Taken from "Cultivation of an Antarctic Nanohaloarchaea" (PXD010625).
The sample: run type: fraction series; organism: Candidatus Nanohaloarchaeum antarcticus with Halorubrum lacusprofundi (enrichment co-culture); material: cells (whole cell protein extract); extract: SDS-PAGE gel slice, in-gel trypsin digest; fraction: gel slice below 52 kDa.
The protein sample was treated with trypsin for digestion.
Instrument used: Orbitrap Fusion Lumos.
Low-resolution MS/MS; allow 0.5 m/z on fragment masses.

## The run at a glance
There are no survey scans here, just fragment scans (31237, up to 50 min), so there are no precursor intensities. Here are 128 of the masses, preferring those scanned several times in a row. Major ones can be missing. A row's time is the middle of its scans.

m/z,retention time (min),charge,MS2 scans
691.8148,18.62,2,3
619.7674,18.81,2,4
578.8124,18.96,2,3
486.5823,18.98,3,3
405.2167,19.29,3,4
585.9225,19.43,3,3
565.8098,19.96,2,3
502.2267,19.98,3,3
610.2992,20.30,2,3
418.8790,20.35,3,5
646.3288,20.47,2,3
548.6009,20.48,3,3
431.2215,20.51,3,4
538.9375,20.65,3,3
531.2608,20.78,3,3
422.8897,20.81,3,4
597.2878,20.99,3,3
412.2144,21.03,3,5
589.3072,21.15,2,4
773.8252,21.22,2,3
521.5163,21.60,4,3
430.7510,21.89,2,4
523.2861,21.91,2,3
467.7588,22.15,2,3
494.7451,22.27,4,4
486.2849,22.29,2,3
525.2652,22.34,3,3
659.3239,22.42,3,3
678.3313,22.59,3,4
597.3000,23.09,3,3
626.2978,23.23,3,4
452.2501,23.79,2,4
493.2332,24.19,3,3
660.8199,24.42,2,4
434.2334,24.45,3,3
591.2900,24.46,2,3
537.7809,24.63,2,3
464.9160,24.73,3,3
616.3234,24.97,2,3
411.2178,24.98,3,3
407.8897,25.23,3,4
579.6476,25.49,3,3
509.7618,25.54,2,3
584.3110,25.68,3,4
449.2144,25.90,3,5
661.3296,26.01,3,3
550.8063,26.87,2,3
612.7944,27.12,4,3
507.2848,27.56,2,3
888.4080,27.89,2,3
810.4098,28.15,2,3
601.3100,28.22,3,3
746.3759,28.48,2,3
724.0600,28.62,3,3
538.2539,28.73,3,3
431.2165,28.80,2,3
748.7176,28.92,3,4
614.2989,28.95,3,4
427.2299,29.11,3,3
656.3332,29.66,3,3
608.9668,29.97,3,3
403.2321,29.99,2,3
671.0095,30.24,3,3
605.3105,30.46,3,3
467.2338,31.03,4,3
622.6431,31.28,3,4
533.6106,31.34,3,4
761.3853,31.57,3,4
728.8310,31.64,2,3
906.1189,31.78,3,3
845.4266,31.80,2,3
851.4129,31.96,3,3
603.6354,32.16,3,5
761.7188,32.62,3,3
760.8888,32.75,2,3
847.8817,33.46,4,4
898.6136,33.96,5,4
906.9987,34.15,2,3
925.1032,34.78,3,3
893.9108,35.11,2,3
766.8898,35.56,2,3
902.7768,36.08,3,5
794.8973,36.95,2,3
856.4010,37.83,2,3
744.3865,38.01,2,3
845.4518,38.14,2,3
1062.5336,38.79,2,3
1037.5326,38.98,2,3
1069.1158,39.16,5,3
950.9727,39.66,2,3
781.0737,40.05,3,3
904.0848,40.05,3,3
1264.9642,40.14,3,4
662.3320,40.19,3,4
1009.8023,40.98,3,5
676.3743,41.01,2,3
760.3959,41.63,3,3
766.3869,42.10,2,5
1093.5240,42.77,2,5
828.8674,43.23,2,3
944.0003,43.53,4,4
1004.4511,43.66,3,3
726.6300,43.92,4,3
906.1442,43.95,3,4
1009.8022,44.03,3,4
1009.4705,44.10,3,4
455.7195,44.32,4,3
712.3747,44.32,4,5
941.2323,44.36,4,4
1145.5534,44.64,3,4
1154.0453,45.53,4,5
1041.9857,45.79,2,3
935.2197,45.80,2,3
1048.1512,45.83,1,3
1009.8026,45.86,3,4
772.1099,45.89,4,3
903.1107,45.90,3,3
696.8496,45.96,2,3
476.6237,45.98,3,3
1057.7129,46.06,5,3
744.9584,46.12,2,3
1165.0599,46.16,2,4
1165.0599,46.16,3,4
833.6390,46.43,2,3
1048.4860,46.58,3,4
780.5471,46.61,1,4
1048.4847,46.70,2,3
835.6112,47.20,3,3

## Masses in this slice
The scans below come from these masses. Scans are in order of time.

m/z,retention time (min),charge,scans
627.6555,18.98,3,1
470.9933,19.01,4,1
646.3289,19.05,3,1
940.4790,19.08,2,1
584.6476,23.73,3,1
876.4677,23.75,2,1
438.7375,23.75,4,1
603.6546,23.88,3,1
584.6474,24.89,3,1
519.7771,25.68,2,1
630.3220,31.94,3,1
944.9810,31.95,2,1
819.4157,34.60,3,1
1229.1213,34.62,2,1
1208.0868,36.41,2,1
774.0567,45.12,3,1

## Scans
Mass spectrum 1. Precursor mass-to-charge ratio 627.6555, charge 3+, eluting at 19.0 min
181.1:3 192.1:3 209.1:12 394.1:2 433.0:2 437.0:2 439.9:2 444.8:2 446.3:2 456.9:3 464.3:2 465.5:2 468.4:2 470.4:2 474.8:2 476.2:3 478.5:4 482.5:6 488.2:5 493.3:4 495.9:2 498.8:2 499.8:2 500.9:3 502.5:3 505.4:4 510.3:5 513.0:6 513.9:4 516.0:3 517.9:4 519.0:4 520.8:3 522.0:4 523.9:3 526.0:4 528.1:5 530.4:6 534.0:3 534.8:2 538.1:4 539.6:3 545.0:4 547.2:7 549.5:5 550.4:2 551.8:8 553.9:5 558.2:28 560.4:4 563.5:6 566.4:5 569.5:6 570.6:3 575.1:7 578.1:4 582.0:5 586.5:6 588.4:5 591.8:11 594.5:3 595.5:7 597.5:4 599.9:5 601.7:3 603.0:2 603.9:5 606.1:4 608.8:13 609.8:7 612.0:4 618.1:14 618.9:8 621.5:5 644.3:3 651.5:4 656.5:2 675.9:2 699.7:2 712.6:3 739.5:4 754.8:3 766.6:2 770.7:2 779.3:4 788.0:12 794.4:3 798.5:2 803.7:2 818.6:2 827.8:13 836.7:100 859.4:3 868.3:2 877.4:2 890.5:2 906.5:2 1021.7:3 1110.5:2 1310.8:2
Ion assignments: y8 at 906.5; y13^2 at 739.5; y14^2 at 788.0; y15^2 at 836.7; y15^3 at 558.2; b2 at 209.1; b8 at 859.4; b10^2 at 551.8; a2 at 181.1; y15-H2O^2 or y15-NH3^2 at 827.8
Proposed sequence: AHPPKAEKDQSESINTK selected as M+1
Probability: 98%

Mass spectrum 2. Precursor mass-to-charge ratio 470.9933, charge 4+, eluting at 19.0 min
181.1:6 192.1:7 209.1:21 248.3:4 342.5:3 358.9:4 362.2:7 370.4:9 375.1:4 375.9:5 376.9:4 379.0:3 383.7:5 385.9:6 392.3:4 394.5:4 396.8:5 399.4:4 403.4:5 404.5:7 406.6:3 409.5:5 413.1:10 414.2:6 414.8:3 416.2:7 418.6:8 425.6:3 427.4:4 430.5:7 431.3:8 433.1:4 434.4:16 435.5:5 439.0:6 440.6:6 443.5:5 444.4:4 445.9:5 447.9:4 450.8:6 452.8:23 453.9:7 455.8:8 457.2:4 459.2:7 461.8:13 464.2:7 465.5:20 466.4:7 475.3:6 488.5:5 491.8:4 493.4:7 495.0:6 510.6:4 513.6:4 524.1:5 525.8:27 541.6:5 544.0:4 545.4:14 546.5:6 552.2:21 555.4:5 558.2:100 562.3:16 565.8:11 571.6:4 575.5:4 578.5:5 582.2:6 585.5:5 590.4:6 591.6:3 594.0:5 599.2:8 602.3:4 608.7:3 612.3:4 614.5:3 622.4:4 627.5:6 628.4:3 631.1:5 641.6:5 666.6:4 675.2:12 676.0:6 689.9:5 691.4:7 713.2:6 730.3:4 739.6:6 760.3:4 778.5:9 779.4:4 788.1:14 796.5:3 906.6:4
Ion assignments: y2 at 248.3; y3 at 362.2; y4 at 475.3; y5 at 562.3; y6 at 691.4; y7 at 778.5; y12^2 at 675.2; y14^2 at 788.1; y14^3 at 525.8; y15^3 at 558.2; b2 at 209.1; b6 at 602.3; b10^2 or y15-H2O^3 at 552.2; y7 13C at 779.4
Proposed sequence: AHPPKAEKDQSESINTK selected as M+1
Probability: 99%

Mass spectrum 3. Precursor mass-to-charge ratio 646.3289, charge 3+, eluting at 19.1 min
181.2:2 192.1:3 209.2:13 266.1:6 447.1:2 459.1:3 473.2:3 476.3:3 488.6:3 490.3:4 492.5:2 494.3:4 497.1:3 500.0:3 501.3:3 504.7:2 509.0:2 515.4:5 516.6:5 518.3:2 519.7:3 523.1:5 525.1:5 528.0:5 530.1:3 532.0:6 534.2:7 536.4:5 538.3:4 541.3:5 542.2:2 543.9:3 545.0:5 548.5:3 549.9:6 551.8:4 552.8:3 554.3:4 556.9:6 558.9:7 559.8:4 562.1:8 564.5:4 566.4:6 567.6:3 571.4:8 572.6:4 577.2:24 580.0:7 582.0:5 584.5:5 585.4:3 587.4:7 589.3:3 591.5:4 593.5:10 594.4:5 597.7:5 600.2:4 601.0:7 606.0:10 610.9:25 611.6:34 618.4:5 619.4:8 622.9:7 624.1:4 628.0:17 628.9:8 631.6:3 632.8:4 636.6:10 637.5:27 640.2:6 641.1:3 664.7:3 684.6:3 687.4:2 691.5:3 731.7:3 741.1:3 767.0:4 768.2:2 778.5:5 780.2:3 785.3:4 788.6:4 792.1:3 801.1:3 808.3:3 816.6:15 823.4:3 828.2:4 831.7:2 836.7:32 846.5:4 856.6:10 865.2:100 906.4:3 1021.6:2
Ion assignments: y7 at 778.5; y8 at 906.4; y14^2 at 816.6; y15^2 at 865.2; y15^3 at 577.2; b2 at 209.2; b15-H2O^2 at 836.7
Proposed sequence: AHPPKAE[Carbamidomethyl]KDQSESINTK
Probability: 35%
Other candidates: AHPPK[Carbamidomethyl]AEKDQSESINTK - 15%; AHPPKAEK[Carbamidomethyl]DQSESINTK - 10%; AHPPKAEKD[Carbamidomethyl]QSESINTK - 10%; something unlisted - 30%

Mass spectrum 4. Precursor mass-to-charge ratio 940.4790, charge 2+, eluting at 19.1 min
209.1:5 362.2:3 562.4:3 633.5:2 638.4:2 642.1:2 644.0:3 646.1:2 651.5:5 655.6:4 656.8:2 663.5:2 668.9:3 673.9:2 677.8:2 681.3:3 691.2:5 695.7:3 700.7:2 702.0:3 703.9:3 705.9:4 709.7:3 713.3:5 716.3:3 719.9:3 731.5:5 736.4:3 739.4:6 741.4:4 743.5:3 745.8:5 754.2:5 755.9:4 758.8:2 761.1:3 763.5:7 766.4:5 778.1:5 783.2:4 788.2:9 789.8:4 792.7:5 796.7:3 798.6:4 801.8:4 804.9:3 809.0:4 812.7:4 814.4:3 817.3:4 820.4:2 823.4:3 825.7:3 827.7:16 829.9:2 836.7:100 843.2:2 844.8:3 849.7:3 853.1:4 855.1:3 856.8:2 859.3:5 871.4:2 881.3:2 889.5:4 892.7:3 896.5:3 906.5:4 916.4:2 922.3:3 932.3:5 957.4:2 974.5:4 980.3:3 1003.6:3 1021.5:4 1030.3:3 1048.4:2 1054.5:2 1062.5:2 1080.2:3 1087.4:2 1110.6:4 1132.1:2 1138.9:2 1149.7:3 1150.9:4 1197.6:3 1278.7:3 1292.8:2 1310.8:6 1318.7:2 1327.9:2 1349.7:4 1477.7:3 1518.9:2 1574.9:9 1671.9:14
Ion assignments: y3 at 362.2; y5 at 562.4; y6 at 691.2; y8 at 906.5; y9 at 1021.5; y10 at 1149.7; y11 at 1278.7; y12 at 1349.7; y13 at 1477.7; y14 at 1574.9; y14^2 at 788.2; y15 at 1671.9; y15^2 at 836.7; b2 at 209.1; b7 at 731.5; b9 at 974.5; b12 at 1318.7; b14 at 1518.9; y8-NH3 at 889.5; y15-H2O^2 at 827.7; b7-H2O at 713.3; b9-NH3 at 957.4
Proposed sequence: AHPPKAEKDQSESINTK
Probability: 99%

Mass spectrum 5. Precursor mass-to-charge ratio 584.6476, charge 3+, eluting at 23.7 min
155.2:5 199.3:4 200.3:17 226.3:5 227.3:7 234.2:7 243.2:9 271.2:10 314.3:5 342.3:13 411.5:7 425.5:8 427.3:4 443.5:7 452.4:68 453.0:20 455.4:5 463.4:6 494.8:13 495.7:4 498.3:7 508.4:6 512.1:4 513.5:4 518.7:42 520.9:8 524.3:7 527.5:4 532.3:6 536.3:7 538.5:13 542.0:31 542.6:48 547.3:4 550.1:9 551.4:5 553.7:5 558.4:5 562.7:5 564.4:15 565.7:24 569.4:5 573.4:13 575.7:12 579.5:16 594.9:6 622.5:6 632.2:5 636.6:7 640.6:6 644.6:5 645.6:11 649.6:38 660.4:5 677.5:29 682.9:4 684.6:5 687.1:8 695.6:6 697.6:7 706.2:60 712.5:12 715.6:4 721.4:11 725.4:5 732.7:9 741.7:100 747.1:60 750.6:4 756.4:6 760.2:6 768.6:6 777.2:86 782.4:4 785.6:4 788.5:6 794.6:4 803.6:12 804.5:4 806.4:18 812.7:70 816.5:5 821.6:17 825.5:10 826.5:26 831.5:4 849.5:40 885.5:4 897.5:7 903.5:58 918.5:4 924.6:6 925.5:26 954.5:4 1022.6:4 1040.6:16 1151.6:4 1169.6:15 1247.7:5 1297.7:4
Ion assignments: y2 at 234.2; y4 at 463.4; y5 at 564.4; y6 at 677.5; y7 at 806.4; y8 at 903.5; y8^2 at 452.4; y9 at 1040.6; y9^2 at 520.9; y10 at 1169.6; y11 at 1297.7; y11^2 at 649.6; y12^2 at 706.2; y13^2 at 741.7; y13^3 at 494.8; y14^2 at 777.2; y14^3 at 518.7; y15^2 at 812.7; y15^3 at 542.0; y16^3 at 565.7; b3 at 200.3; b4 at 271.2; b5 at 342.3; b6 at 455.4; b8 at 712.5; b9 at 849.5; b9^2 at 425.5; b11^2 at 538.5; b12^2 at 594.9; b13^2 at 645.6; y5-NH3 at 547.3; y6-NH3 at 660.4; y7-H2O at 788.5; y8-H2O at 885.5; y9-H2O at 1022.6; y10-H2O at 1151.6; y13-H2O^2 at 732.7; b9-H2O at 831.5; a4 at 243.2; a9 at 821.6; b16^2 or y15-H2O^2 at 803.6
Proposed sequence: GAAAALKEHPEITTQSK
Probability: 99%

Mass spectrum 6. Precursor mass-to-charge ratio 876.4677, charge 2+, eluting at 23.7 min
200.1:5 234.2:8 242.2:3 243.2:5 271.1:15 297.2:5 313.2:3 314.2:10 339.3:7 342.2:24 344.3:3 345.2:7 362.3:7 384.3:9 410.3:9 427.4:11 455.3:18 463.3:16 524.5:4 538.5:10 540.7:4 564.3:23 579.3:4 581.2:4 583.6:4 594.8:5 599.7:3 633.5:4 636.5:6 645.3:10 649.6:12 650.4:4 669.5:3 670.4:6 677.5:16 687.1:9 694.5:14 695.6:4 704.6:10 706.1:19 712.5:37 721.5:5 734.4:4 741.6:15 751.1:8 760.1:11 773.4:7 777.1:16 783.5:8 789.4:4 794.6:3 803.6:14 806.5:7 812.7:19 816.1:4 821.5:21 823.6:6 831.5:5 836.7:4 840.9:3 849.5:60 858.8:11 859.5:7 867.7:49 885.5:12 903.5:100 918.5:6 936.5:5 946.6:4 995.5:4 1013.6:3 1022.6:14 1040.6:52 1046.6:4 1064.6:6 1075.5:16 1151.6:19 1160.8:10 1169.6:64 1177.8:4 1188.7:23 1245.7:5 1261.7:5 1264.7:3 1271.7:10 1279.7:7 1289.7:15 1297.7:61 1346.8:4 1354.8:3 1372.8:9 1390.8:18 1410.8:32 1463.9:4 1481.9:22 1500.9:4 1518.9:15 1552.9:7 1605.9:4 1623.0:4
Same neutral mass as scan 5, at another charge and at about the same time. Recurring here: that scan's y9, y10, y11, y11^2, y12^2, y13^2, y14^2 and y15^2.
Ion assignments: y2 at 234.2; y3 at 362.3; y4 at 463.3; y5 at 564.3; y6 at 677.5; y7 at 806.5; y8 at 903.5; y9 at 1040.6; y10 at 1169.6; y11 at 1297.7; y11^2 at 649.6; y12 at 1410.8; y12^2 at 706.1; y13 at 1481.9; y13^2 at 741.6; y14 at 1552.9; y14^2 at 777.1; y15^2 at 812.7; b3 at 200.1; b4 at 271.1; b5 at 342.2; b6 at 455.3; b8 at 712.5; b9 at 849.5; b10 at 946.6; b11 at 1075.5; b11^2 at 538.5; b12 at 1188.7; b13 at 1289.7; b13^2 at 645.3; b14 at 1390.8; b15 at 1518.9; b15^2 at 760.1; y3-H2O at 344.3; y3-NH3 at 345.2; y7-NH3 at 789.4; y8-H2O at 885.5; y9-H2O at 1022.6; y10-H2O at 1151.6; y11-H2O at 1279.7; y13-H2O at 1463.9; b8-H2O at 694.5; b9-H2O at 831.5; b13-H2O at 1271.7; b14-H2O at 1372.8; b15-H2O at 1500.9; a4 at 243.2; a5 at 314.2; a6 at 427.4; a9 at 821.5; a10 at 918.5; b16^2 or y15-H2O^2 at 803.6; p-H2O^2 at 867.7; b8-H2O 13C at 695.6
Proposed sequence: GAAAALKEHPEITTQSK
Probability: 99%

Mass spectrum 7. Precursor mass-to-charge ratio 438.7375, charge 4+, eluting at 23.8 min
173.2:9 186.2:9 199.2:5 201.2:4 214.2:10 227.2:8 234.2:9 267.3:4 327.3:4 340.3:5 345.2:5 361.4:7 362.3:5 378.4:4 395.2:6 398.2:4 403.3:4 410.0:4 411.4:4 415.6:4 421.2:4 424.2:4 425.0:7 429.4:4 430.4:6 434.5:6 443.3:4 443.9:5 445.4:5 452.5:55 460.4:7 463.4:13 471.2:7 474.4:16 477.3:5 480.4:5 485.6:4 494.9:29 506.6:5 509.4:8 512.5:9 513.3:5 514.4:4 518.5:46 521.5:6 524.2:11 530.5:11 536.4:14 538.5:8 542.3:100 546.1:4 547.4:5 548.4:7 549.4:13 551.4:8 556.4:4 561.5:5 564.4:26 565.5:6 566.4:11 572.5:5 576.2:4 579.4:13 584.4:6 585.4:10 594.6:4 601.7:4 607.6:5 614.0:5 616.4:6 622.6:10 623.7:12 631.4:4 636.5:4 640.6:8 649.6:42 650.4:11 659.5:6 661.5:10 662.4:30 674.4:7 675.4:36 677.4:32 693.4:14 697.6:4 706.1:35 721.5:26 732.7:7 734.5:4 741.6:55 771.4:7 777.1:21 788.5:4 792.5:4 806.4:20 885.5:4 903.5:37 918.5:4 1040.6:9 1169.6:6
Same neutral mass as scan 6, at another charge and at about the same time. The peaks in common include that scan's y7, y8, y9, y10, y11^2, y12^2, y13^2 and y14^2.
Ion assignments: y2 at 234.2; y4 at 463.4; y5 at 564.4; y6 at 677.4; y7 at 806.4; y8 at 903.5; y8^2 at 452.5; y9 at 1040.6; y10 at 1169.6; y10^2 at 585.4; y11^2 at 649.6; y12^2 at 706.1; y13^2 at 741.6; y13^3 at 494.9; y14^2 at 777.1; y14^3 at 518.5; y15^3 at 542.3; b11^2 at 538.5; y3-NH3 at 345.2; b7-NH3 at 566.4; y5 13C at 565.5
Proposed sequence: GAAAALKEHPEITTQSK
Probability: 99%

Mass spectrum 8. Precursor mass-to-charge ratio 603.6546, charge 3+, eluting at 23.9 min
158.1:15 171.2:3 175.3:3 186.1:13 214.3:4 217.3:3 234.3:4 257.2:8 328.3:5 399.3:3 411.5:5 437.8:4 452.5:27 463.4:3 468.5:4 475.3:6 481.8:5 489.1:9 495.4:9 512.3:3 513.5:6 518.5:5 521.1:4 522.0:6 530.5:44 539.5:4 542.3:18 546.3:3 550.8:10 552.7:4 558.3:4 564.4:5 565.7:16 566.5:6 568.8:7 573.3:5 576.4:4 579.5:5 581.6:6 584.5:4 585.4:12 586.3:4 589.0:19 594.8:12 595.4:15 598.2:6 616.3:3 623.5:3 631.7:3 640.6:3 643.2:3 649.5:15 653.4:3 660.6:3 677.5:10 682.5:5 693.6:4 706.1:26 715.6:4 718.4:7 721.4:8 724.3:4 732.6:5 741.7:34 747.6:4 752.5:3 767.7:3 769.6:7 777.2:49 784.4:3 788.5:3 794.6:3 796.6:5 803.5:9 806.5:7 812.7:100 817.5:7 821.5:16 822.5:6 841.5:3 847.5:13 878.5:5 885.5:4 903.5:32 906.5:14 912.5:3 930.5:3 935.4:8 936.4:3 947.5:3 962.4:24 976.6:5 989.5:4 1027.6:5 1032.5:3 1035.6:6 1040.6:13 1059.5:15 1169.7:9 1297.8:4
Against scan 5, the neutral mass is about 57.02 Da heavier. The peaks in common include that scan's y11, y11^2, y12^2, y13^2, y14^2, y15^2, y15^3 and y16^3. Moved by the same mass: scan 5's b3 to 257.2, b4 to 328.3, b5 to 399.3, b6 to 512.3, b8 to 769.6.
Ion assignments: y2 at 234.3; y4 at 463.4; y5 at 564.4; y6 at 677.5; y7 at 806.5; y8 at 903.5; y8^2 at 452.5; y9 at 1040.6; y10 at 1169.7; y10^2 at 585.4; y11 at 1297.8; y11^2 at 649.5; y12^2 at 706.1; y13^2 at 741.7; y14^2 at 777.2; y15^2 at 812.7; y15^3 at 542.3; y16^3 at 565.7; b2 at 186.1; b3 at 257.2; b4 at 328.3; b5 at 399.3; b6 at 512.3; b8 at 769.6; b9 at 906.5; y5-H2O at 546.3; y15-H2O^2 at 803.5; a2 at 158.1
Proposed sequence: [Carbamidomethyl]-GAAAALKEHPEITTQSK
Probability: 80%
Other candidates: something unlisted - 20%

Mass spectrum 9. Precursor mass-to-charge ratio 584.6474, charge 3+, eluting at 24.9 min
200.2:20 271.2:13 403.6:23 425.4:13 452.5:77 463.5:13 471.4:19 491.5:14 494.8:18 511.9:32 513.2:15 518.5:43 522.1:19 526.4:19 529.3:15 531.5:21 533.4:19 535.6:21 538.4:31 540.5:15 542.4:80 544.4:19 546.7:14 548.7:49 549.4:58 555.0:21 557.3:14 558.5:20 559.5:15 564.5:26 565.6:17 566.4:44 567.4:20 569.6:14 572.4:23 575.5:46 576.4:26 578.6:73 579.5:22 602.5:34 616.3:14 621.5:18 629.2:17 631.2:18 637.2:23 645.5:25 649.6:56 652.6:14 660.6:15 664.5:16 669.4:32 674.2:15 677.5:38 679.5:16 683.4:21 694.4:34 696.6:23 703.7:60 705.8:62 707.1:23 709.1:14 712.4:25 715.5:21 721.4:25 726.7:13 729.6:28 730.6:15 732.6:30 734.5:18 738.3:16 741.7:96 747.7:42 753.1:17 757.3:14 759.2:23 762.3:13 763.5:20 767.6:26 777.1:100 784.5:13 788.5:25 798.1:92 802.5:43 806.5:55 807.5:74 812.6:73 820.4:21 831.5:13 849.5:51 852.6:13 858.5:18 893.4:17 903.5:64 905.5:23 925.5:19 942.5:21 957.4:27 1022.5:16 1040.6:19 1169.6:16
Same neutral mass as scan 6, in a different charge state. The peaks in common include that scan's y8, y9, y10, y11^2, y12^2, y13^2, y14^2 and y15^2.
Ion assignments: y5 at 564.5; y6 at 677.5; y7 at 806.5; y8 at 903.5; y8^2 at 452.5; y9 at 1040.6; y10 at 1169.6; y11^2 at 649.6; y12^2 at 705.8; y13^2 at 741.7; y14^2 at 777.1; y14^3 at 518.5; y15^2 at 812.6; y15^3 at 542.4; b3 at 200.2; b4 at 271.2; b8 at 712.4; b9 at 849.5; b9^2 at 425.4; b11^2 at 538.4; b13^2 at 645.5
Proposed sequence: GAAAALKEHPEITTQSK
Probability: 99%

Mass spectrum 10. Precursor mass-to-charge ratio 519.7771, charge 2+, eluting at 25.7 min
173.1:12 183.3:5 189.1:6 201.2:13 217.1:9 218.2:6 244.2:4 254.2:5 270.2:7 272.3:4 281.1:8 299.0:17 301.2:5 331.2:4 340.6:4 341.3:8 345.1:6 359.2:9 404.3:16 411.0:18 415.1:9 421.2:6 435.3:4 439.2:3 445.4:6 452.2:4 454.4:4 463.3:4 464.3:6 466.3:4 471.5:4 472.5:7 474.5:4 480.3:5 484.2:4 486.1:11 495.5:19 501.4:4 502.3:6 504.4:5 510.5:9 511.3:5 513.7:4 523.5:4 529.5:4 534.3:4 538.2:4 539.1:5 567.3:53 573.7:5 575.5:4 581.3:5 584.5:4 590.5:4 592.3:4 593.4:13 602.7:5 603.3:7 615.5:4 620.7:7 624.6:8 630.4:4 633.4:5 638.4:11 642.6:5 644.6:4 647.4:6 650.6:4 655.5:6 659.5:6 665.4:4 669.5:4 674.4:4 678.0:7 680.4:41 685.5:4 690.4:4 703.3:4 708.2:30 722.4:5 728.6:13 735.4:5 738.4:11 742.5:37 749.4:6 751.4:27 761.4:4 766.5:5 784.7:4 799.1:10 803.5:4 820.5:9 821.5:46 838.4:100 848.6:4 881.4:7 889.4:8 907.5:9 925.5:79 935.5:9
Ion assignments: y2 at 218.2; y4 at 404.3; y5 at 567.3; y6 at 680.4; y7 at 751.4; y8 at 838.4; y9 at 925.5; b2 at 201.2; b4 at 359.2; b8 at 821.5; y8-H2O at 820.5; y8-H2O^2 at 411.0; y9-H2O at 907.5; b3-H2O at 270.2; b4-H2O at 341.3; b7-H2O at 674.4; b8-H2O at 803.5; a2 at 173.1; a4 at 331.2
Proposed sequence: LSSAIYGEAK
Probability: 99%

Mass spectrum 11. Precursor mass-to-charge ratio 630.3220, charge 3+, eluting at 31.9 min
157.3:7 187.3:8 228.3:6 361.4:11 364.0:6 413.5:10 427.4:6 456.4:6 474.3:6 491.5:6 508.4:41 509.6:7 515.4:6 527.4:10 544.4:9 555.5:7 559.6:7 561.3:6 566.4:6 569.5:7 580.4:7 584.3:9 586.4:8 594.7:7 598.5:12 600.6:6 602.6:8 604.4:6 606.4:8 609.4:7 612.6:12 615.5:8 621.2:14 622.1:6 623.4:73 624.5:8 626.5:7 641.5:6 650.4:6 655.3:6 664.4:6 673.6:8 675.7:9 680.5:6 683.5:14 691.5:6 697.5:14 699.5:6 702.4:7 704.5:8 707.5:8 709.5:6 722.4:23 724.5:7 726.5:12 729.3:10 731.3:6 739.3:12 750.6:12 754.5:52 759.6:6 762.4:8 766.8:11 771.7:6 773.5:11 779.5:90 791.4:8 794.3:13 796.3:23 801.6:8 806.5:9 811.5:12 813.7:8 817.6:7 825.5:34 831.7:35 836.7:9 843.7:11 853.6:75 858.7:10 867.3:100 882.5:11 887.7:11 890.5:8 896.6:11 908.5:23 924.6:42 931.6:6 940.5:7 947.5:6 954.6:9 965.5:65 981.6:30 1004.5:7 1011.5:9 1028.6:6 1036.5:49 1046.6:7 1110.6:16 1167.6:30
Ion assignments: y3 at 361.4; y4 at 508.4; y5 at 623.4; y6 at 722.4; y7 at 779.5; y8 at 908.5; y9 at 965.5; y10 at 1036.5; y14^2 at 739.3; y15^2 at 796.3; y16^2 at 831.7; y17^2 at 867.3; b3 at 228.3; b7 at 683.5; b8 at 754.5; b9 at 853.6; b9^2 at 427.4; b10 at 924.6; b11 at 981.6; b12 at 1110.6; b13 at 1167.6; b13^2 at 584.3; b15^2 at 691.5; y6-H2O at 704.5; y7-NH3 at 762.4; y8-H2O at 890.5; y9-H2O at 947.5; a8 at 726.5; y4 13C at 509.6; y5 13C at 624.5
Proposed sequence: GVAALRDAVAGEGVDFGER
Probability: 99%

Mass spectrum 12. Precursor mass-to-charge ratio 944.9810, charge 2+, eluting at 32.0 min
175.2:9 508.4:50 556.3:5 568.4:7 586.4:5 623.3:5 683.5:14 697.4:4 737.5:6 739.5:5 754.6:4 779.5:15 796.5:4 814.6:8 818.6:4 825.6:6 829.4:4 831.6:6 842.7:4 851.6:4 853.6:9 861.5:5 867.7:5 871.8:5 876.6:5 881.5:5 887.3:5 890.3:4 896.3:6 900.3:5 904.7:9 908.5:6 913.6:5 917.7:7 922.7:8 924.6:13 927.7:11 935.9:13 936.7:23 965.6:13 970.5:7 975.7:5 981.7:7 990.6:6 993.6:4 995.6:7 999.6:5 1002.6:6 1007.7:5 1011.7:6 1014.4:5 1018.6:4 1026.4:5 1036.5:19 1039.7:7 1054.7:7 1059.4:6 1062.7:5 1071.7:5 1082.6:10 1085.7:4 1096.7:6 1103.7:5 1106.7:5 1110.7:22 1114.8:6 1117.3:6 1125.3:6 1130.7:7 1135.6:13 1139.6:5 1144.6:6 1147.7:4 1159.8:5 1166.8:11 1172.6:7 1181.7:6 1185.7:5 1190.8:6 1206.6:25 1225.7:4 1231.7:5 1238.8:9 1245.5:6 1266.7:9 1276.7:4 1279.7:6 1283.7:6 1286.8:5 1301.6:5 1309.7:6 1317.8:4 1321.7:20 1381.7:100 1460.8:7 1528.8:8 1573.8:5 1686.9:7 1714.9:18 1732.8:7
The same neutral mass as scan 11, in a different charge state and at about the same time. Shared peaks include scan 11's y4, y5, y7, y8, y9, y10, y14^2 and y16^2.
Ion assignments: y1 at 175.2; y4 at 508.4; y5 at 623.3; y7 at 779.5; y8 at 908.5; y9 at 965.6; y10 at 1036.5; y11 at 1135.6; y12 at 1206.6; y13 at 1321.7; y14^2 at 739.5; y16^2 at 831.6; b6 at 568.4; b7 at 683.5; b8 at 754.6; b9 at 853.6; b10 at 924.6; b11 at 981.7; b12 at 1110.7; b14 at 1266.7; b15 at 1381.7; b16 at 1528.8; b18 at 1714.9; y10-H2O at 1018.6; y14-NH3 at 1460.8; y15-NH3 at 1573.8; b8-NH3 at 737.5; a12 at 1082.6; a14 at 1238.8; p-H2O^2 at 935.9
Proposed sequence: GVAALRDAVAGEGVDFGER
Probability: 99%

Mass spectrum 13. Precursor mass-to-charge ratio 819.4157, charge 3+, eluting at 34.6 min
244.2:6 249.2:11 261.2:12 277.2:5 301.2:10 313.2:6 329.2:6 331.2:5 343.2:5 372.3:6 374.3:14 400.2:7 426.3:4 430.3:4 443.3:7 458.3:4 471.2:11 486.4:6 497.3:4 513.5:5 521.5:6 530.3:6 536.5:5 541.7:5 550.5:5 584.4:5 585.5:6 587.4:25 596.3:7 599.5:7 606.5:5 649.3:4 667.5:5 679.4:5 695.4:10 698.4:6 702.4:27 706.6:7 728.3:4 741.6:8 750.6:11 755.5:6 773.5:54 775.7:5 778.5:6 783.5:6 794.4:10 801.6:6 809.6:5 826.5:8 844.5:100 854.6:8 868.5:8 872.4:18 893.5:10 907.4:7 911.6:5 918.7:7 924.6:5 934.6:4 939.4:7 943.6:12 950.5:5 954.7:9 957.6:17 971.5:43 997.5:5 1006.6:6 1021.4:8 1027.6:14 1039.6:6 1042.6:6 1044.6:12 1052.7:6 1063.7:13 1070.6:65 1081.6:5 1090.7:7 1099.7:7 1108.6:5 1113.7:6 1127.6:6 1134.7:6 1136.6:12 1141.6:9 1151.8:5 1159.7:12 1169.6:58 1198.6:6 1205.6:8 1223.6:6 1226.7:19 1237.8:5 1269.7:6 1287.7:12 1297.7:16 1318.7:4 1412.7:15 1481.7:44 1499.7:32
Ion assignments: y2 at 261.2; y3 at 374.3; y5 at 530.3; y6 at 587.4; y7 at 702.4; y8 at 773.5; y9 at 844.5; y10 at 957.6; y11 at 1044.6; y12 at 1159.7; y14 at 1287.7; y22^2 at 1090.7; b2 at 277.2; b7 at 872.4; b8 at 971.5; b9 at 1070.6; b10 at 1169.6; b11 at 1226.7; b12 at 1297.7; b12^2 at 649.3; b13 at 1412.7; b14 at 1499.7; b14^2 at 750.6; y2-NH3 at 244.2; y8-H2O at 755.5; y9-H2O at 826.5; y11-NH3 at 1027.6; b14-H2O at 1481.7; b14-H2O^2 at 741.6; a2 at 249.2; a8 at 943.6; a10 or y12-H2O at 1141.6
Proposed sequence: YLDEVDHVVVGADSIAADGGVINK
Probability: 99%

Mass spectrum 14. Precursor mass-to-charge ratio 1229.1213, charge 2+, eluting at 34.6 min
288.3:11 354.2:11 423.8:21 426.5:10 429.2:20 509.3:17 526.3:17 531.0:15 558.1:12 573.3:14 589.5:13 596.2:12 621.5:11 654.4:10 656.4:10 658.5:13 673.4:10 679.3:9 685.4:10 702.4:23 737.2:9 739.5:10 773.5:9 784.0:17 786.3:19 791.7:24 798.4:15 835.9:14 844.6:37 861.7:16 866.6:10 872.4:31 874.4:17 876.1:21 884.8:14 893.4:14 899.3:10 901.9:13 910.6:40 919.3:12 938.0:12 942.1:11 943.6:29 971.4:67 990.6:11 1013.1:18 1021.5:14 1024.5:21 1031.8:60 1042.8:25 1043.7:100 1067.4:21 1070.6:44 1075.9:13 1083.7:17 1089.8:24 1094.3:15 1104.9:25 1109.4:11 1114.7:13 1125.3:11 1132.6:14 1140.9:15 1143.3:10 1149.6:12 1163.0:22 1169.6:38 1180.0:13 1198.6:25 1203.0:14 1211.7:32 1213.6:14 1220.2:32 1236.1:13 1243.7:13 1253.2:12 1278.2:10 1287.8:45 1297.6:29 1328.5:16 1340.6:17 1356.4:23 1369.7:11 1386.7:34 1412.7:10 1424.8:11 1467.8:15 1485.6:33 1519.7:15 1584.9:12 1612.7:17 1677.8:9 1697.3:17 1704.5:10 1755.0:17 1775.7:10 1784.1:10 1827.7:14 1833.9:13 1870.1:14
Ion assignments: y7 at 702.4; y8 at 773.5; y9 at 844.6; y14 at 1287.8; y15 at 1386.7; y16 at 1485.6; y17 at 1584.9; y18^2 at 861.7; b7 at 872.4; b8 at 971.4; b9 at 1070.6; b10 at 1169.6; b12 at 1297.6; b13 at 1412.7; b15 at 1612.7; b17 at 1755.0; b18 at 1870.1; y13-NH3 at 1213.6; y15-NH3 at 1369.7; y16-H2O at 1467.8; a8 at 943.6; a11 at 1198.6
Proposed sequence: YLDEVDHVVVGADSIAADGGVINK selected as M+1
Probability: 99%

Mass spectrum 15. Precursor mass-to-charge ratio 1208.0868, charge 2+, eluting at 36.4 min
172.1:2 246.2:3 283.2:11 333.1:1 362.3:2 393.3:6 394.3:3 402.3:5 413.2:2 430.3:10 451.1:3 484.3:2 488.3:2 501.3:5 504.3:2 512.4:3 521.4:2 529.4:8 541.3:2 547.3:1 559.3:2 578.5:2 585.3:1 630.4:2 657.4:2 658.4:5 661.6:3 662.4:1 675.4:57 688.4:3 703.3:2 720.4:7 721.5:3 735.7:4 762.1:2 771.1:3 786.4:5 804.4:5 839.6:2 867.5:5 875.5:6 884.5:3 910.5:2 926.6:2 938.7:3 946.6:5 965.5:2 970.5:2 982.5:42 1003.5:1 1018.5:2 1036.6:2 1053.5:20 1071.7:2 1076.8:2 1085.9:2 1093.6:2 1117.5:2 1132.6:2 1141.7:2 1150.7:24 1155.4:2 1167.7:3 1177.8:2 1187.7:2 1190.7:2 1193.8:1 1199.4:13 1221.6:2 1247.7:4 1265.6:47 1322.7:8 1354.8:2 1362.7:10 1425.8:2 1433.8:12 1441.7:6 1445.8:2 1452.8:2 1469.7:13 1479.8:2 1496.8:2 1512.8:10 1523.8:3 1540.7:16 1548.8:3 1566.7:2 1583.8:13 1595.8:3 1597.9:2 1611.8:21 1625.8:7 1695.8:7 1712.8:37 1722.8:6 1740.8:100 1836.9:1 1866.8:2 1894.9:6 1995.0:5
Ion assignments: y2 at 246.2; y3 at 393.3; y4 at 521.4; y5 at 578.5; y6 at 675.4; y7 at 804.4; y8 at 875.5; y9 at 946.6; y10 at 1093.6; y12 at 1265.6; y13 at 1362.7; y14 at 1433.8; y15 at 1548.8; y16 at 1695.8; b4 at 451.1; b6 at 720.4; b7 at 867.5; b8 at 982.5; b9 at 1053.5; b12 at 1322.7; b13 at 1469.7; b14 at 1540.7; b15 at 1611.8; b16 at 1740.8; b18 at 1894.9; y4-NH3 at 504.3; y6-H2O at 657.4; y6-NH3 at 658.4; y7-H2O at 786.4; b6-NH3 at 703.3; b8-NH3 at 965.5; b9-NH3 at 1036.6; b14-NH3 at 1523.8; b16-H2O at 1722.8; a13 at 1441.7; a14 at 1512.8; a15 at 1583.8; a16 at 1712.8; a19 at 1995.0; b10 or y11 at 1150.7; p-H2O^2 at 1199.4; b6 13C at 721.5
Proposed sequence: DTYALRFDAPDGFAAEPGQFVK
Probability: 99%

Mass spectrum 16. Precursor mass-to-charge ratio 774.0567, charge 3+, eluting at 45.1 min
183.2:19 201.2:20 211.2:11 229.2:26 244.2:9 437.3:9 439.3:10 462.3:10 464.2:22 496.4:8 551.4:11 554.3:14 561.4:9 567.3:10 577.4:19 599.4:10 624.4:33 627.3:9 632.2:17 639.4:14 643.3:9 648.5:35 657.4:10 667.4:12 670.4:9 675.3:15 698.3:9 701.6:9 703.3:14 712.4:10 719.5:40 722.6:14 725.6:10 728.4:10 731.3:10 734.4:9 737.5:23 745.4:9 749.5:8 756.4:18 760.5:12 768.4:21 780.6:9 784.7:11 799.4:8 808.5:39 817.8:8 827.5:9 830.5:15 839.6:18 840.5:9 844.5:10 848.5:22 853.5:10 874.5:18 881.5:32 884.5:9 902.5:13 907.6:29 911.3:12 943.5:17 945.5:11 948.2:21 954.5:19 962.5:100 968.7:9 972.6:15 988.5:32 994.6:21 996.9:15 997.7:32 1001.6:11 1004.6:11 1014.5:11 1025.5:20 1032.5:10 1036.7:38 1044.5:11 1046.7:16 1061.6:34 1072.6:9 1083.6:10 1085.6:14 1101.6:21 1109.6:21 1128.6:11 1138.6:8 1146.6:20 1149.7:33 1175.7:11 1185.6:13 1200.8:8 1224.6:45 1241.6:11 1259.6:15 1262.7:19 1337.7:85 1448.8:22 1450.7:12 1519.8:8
Ion assignments: y4 at 464.2; y5 at 577.4; y6 at 648.5; y7 at 719.5; y8 at 848.5; y9 at 962.5; y10 at 1061.6; y19^2 at 1004.6; b8 at 675.3; b11 at 1032.5; b12 at 1146.6; b13 at 1259.6; y2-NH3 at 229.2; y8-H2O at 830.5; y9-NH3 at 945.5; b8-H2O at 657.4; b11-H2O at 1014.5; b13-H2O at 1241.6
Proposed sequence: GTPGFSGADLENLVNEAALFAAR
Probability: 99%

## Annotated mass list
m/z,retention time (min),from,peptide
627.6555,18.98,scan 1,AHPPKAEKDQSESINTK selected as M+1
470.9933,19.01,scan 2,AHPPKAEKDQSESINTK selected as M+1
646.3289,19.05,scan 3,AHPPKAE[Carbamidomethyl]KDQSESINTK (only a guess)
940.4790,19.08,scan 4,AHPPKAEKDQSESINTK
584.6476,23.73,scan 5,GAAAALKEHPEITTQSK
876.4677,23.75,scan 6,GAAAALKEHPEITTQSK
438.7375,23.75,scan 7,GAAAALKEHPEITTQSK
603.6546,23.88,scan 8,[Carbamidomethyl]-GAAAALKEHPEITTQSK (uncertain)
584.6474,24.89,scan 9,GAAAALKEHPEITTQSK
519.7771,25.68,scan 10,LSSAIYGEAK
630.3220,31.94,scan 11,GVAALRDAVAGEGVDFGER
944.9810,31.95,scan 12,GVAALRDAVAGEGVDFGER
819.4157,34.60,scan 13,YLDEVDHVVVGADSIAADGGVINK
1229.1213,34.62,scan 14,YLDEVDHVVVGADSIAADGGVINK selected as M+1
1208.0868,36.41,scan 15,DTYALRFDAPDGFAAEPGQFVK
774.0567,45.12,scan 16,GTPGFSGADLENLVNEAALFAAR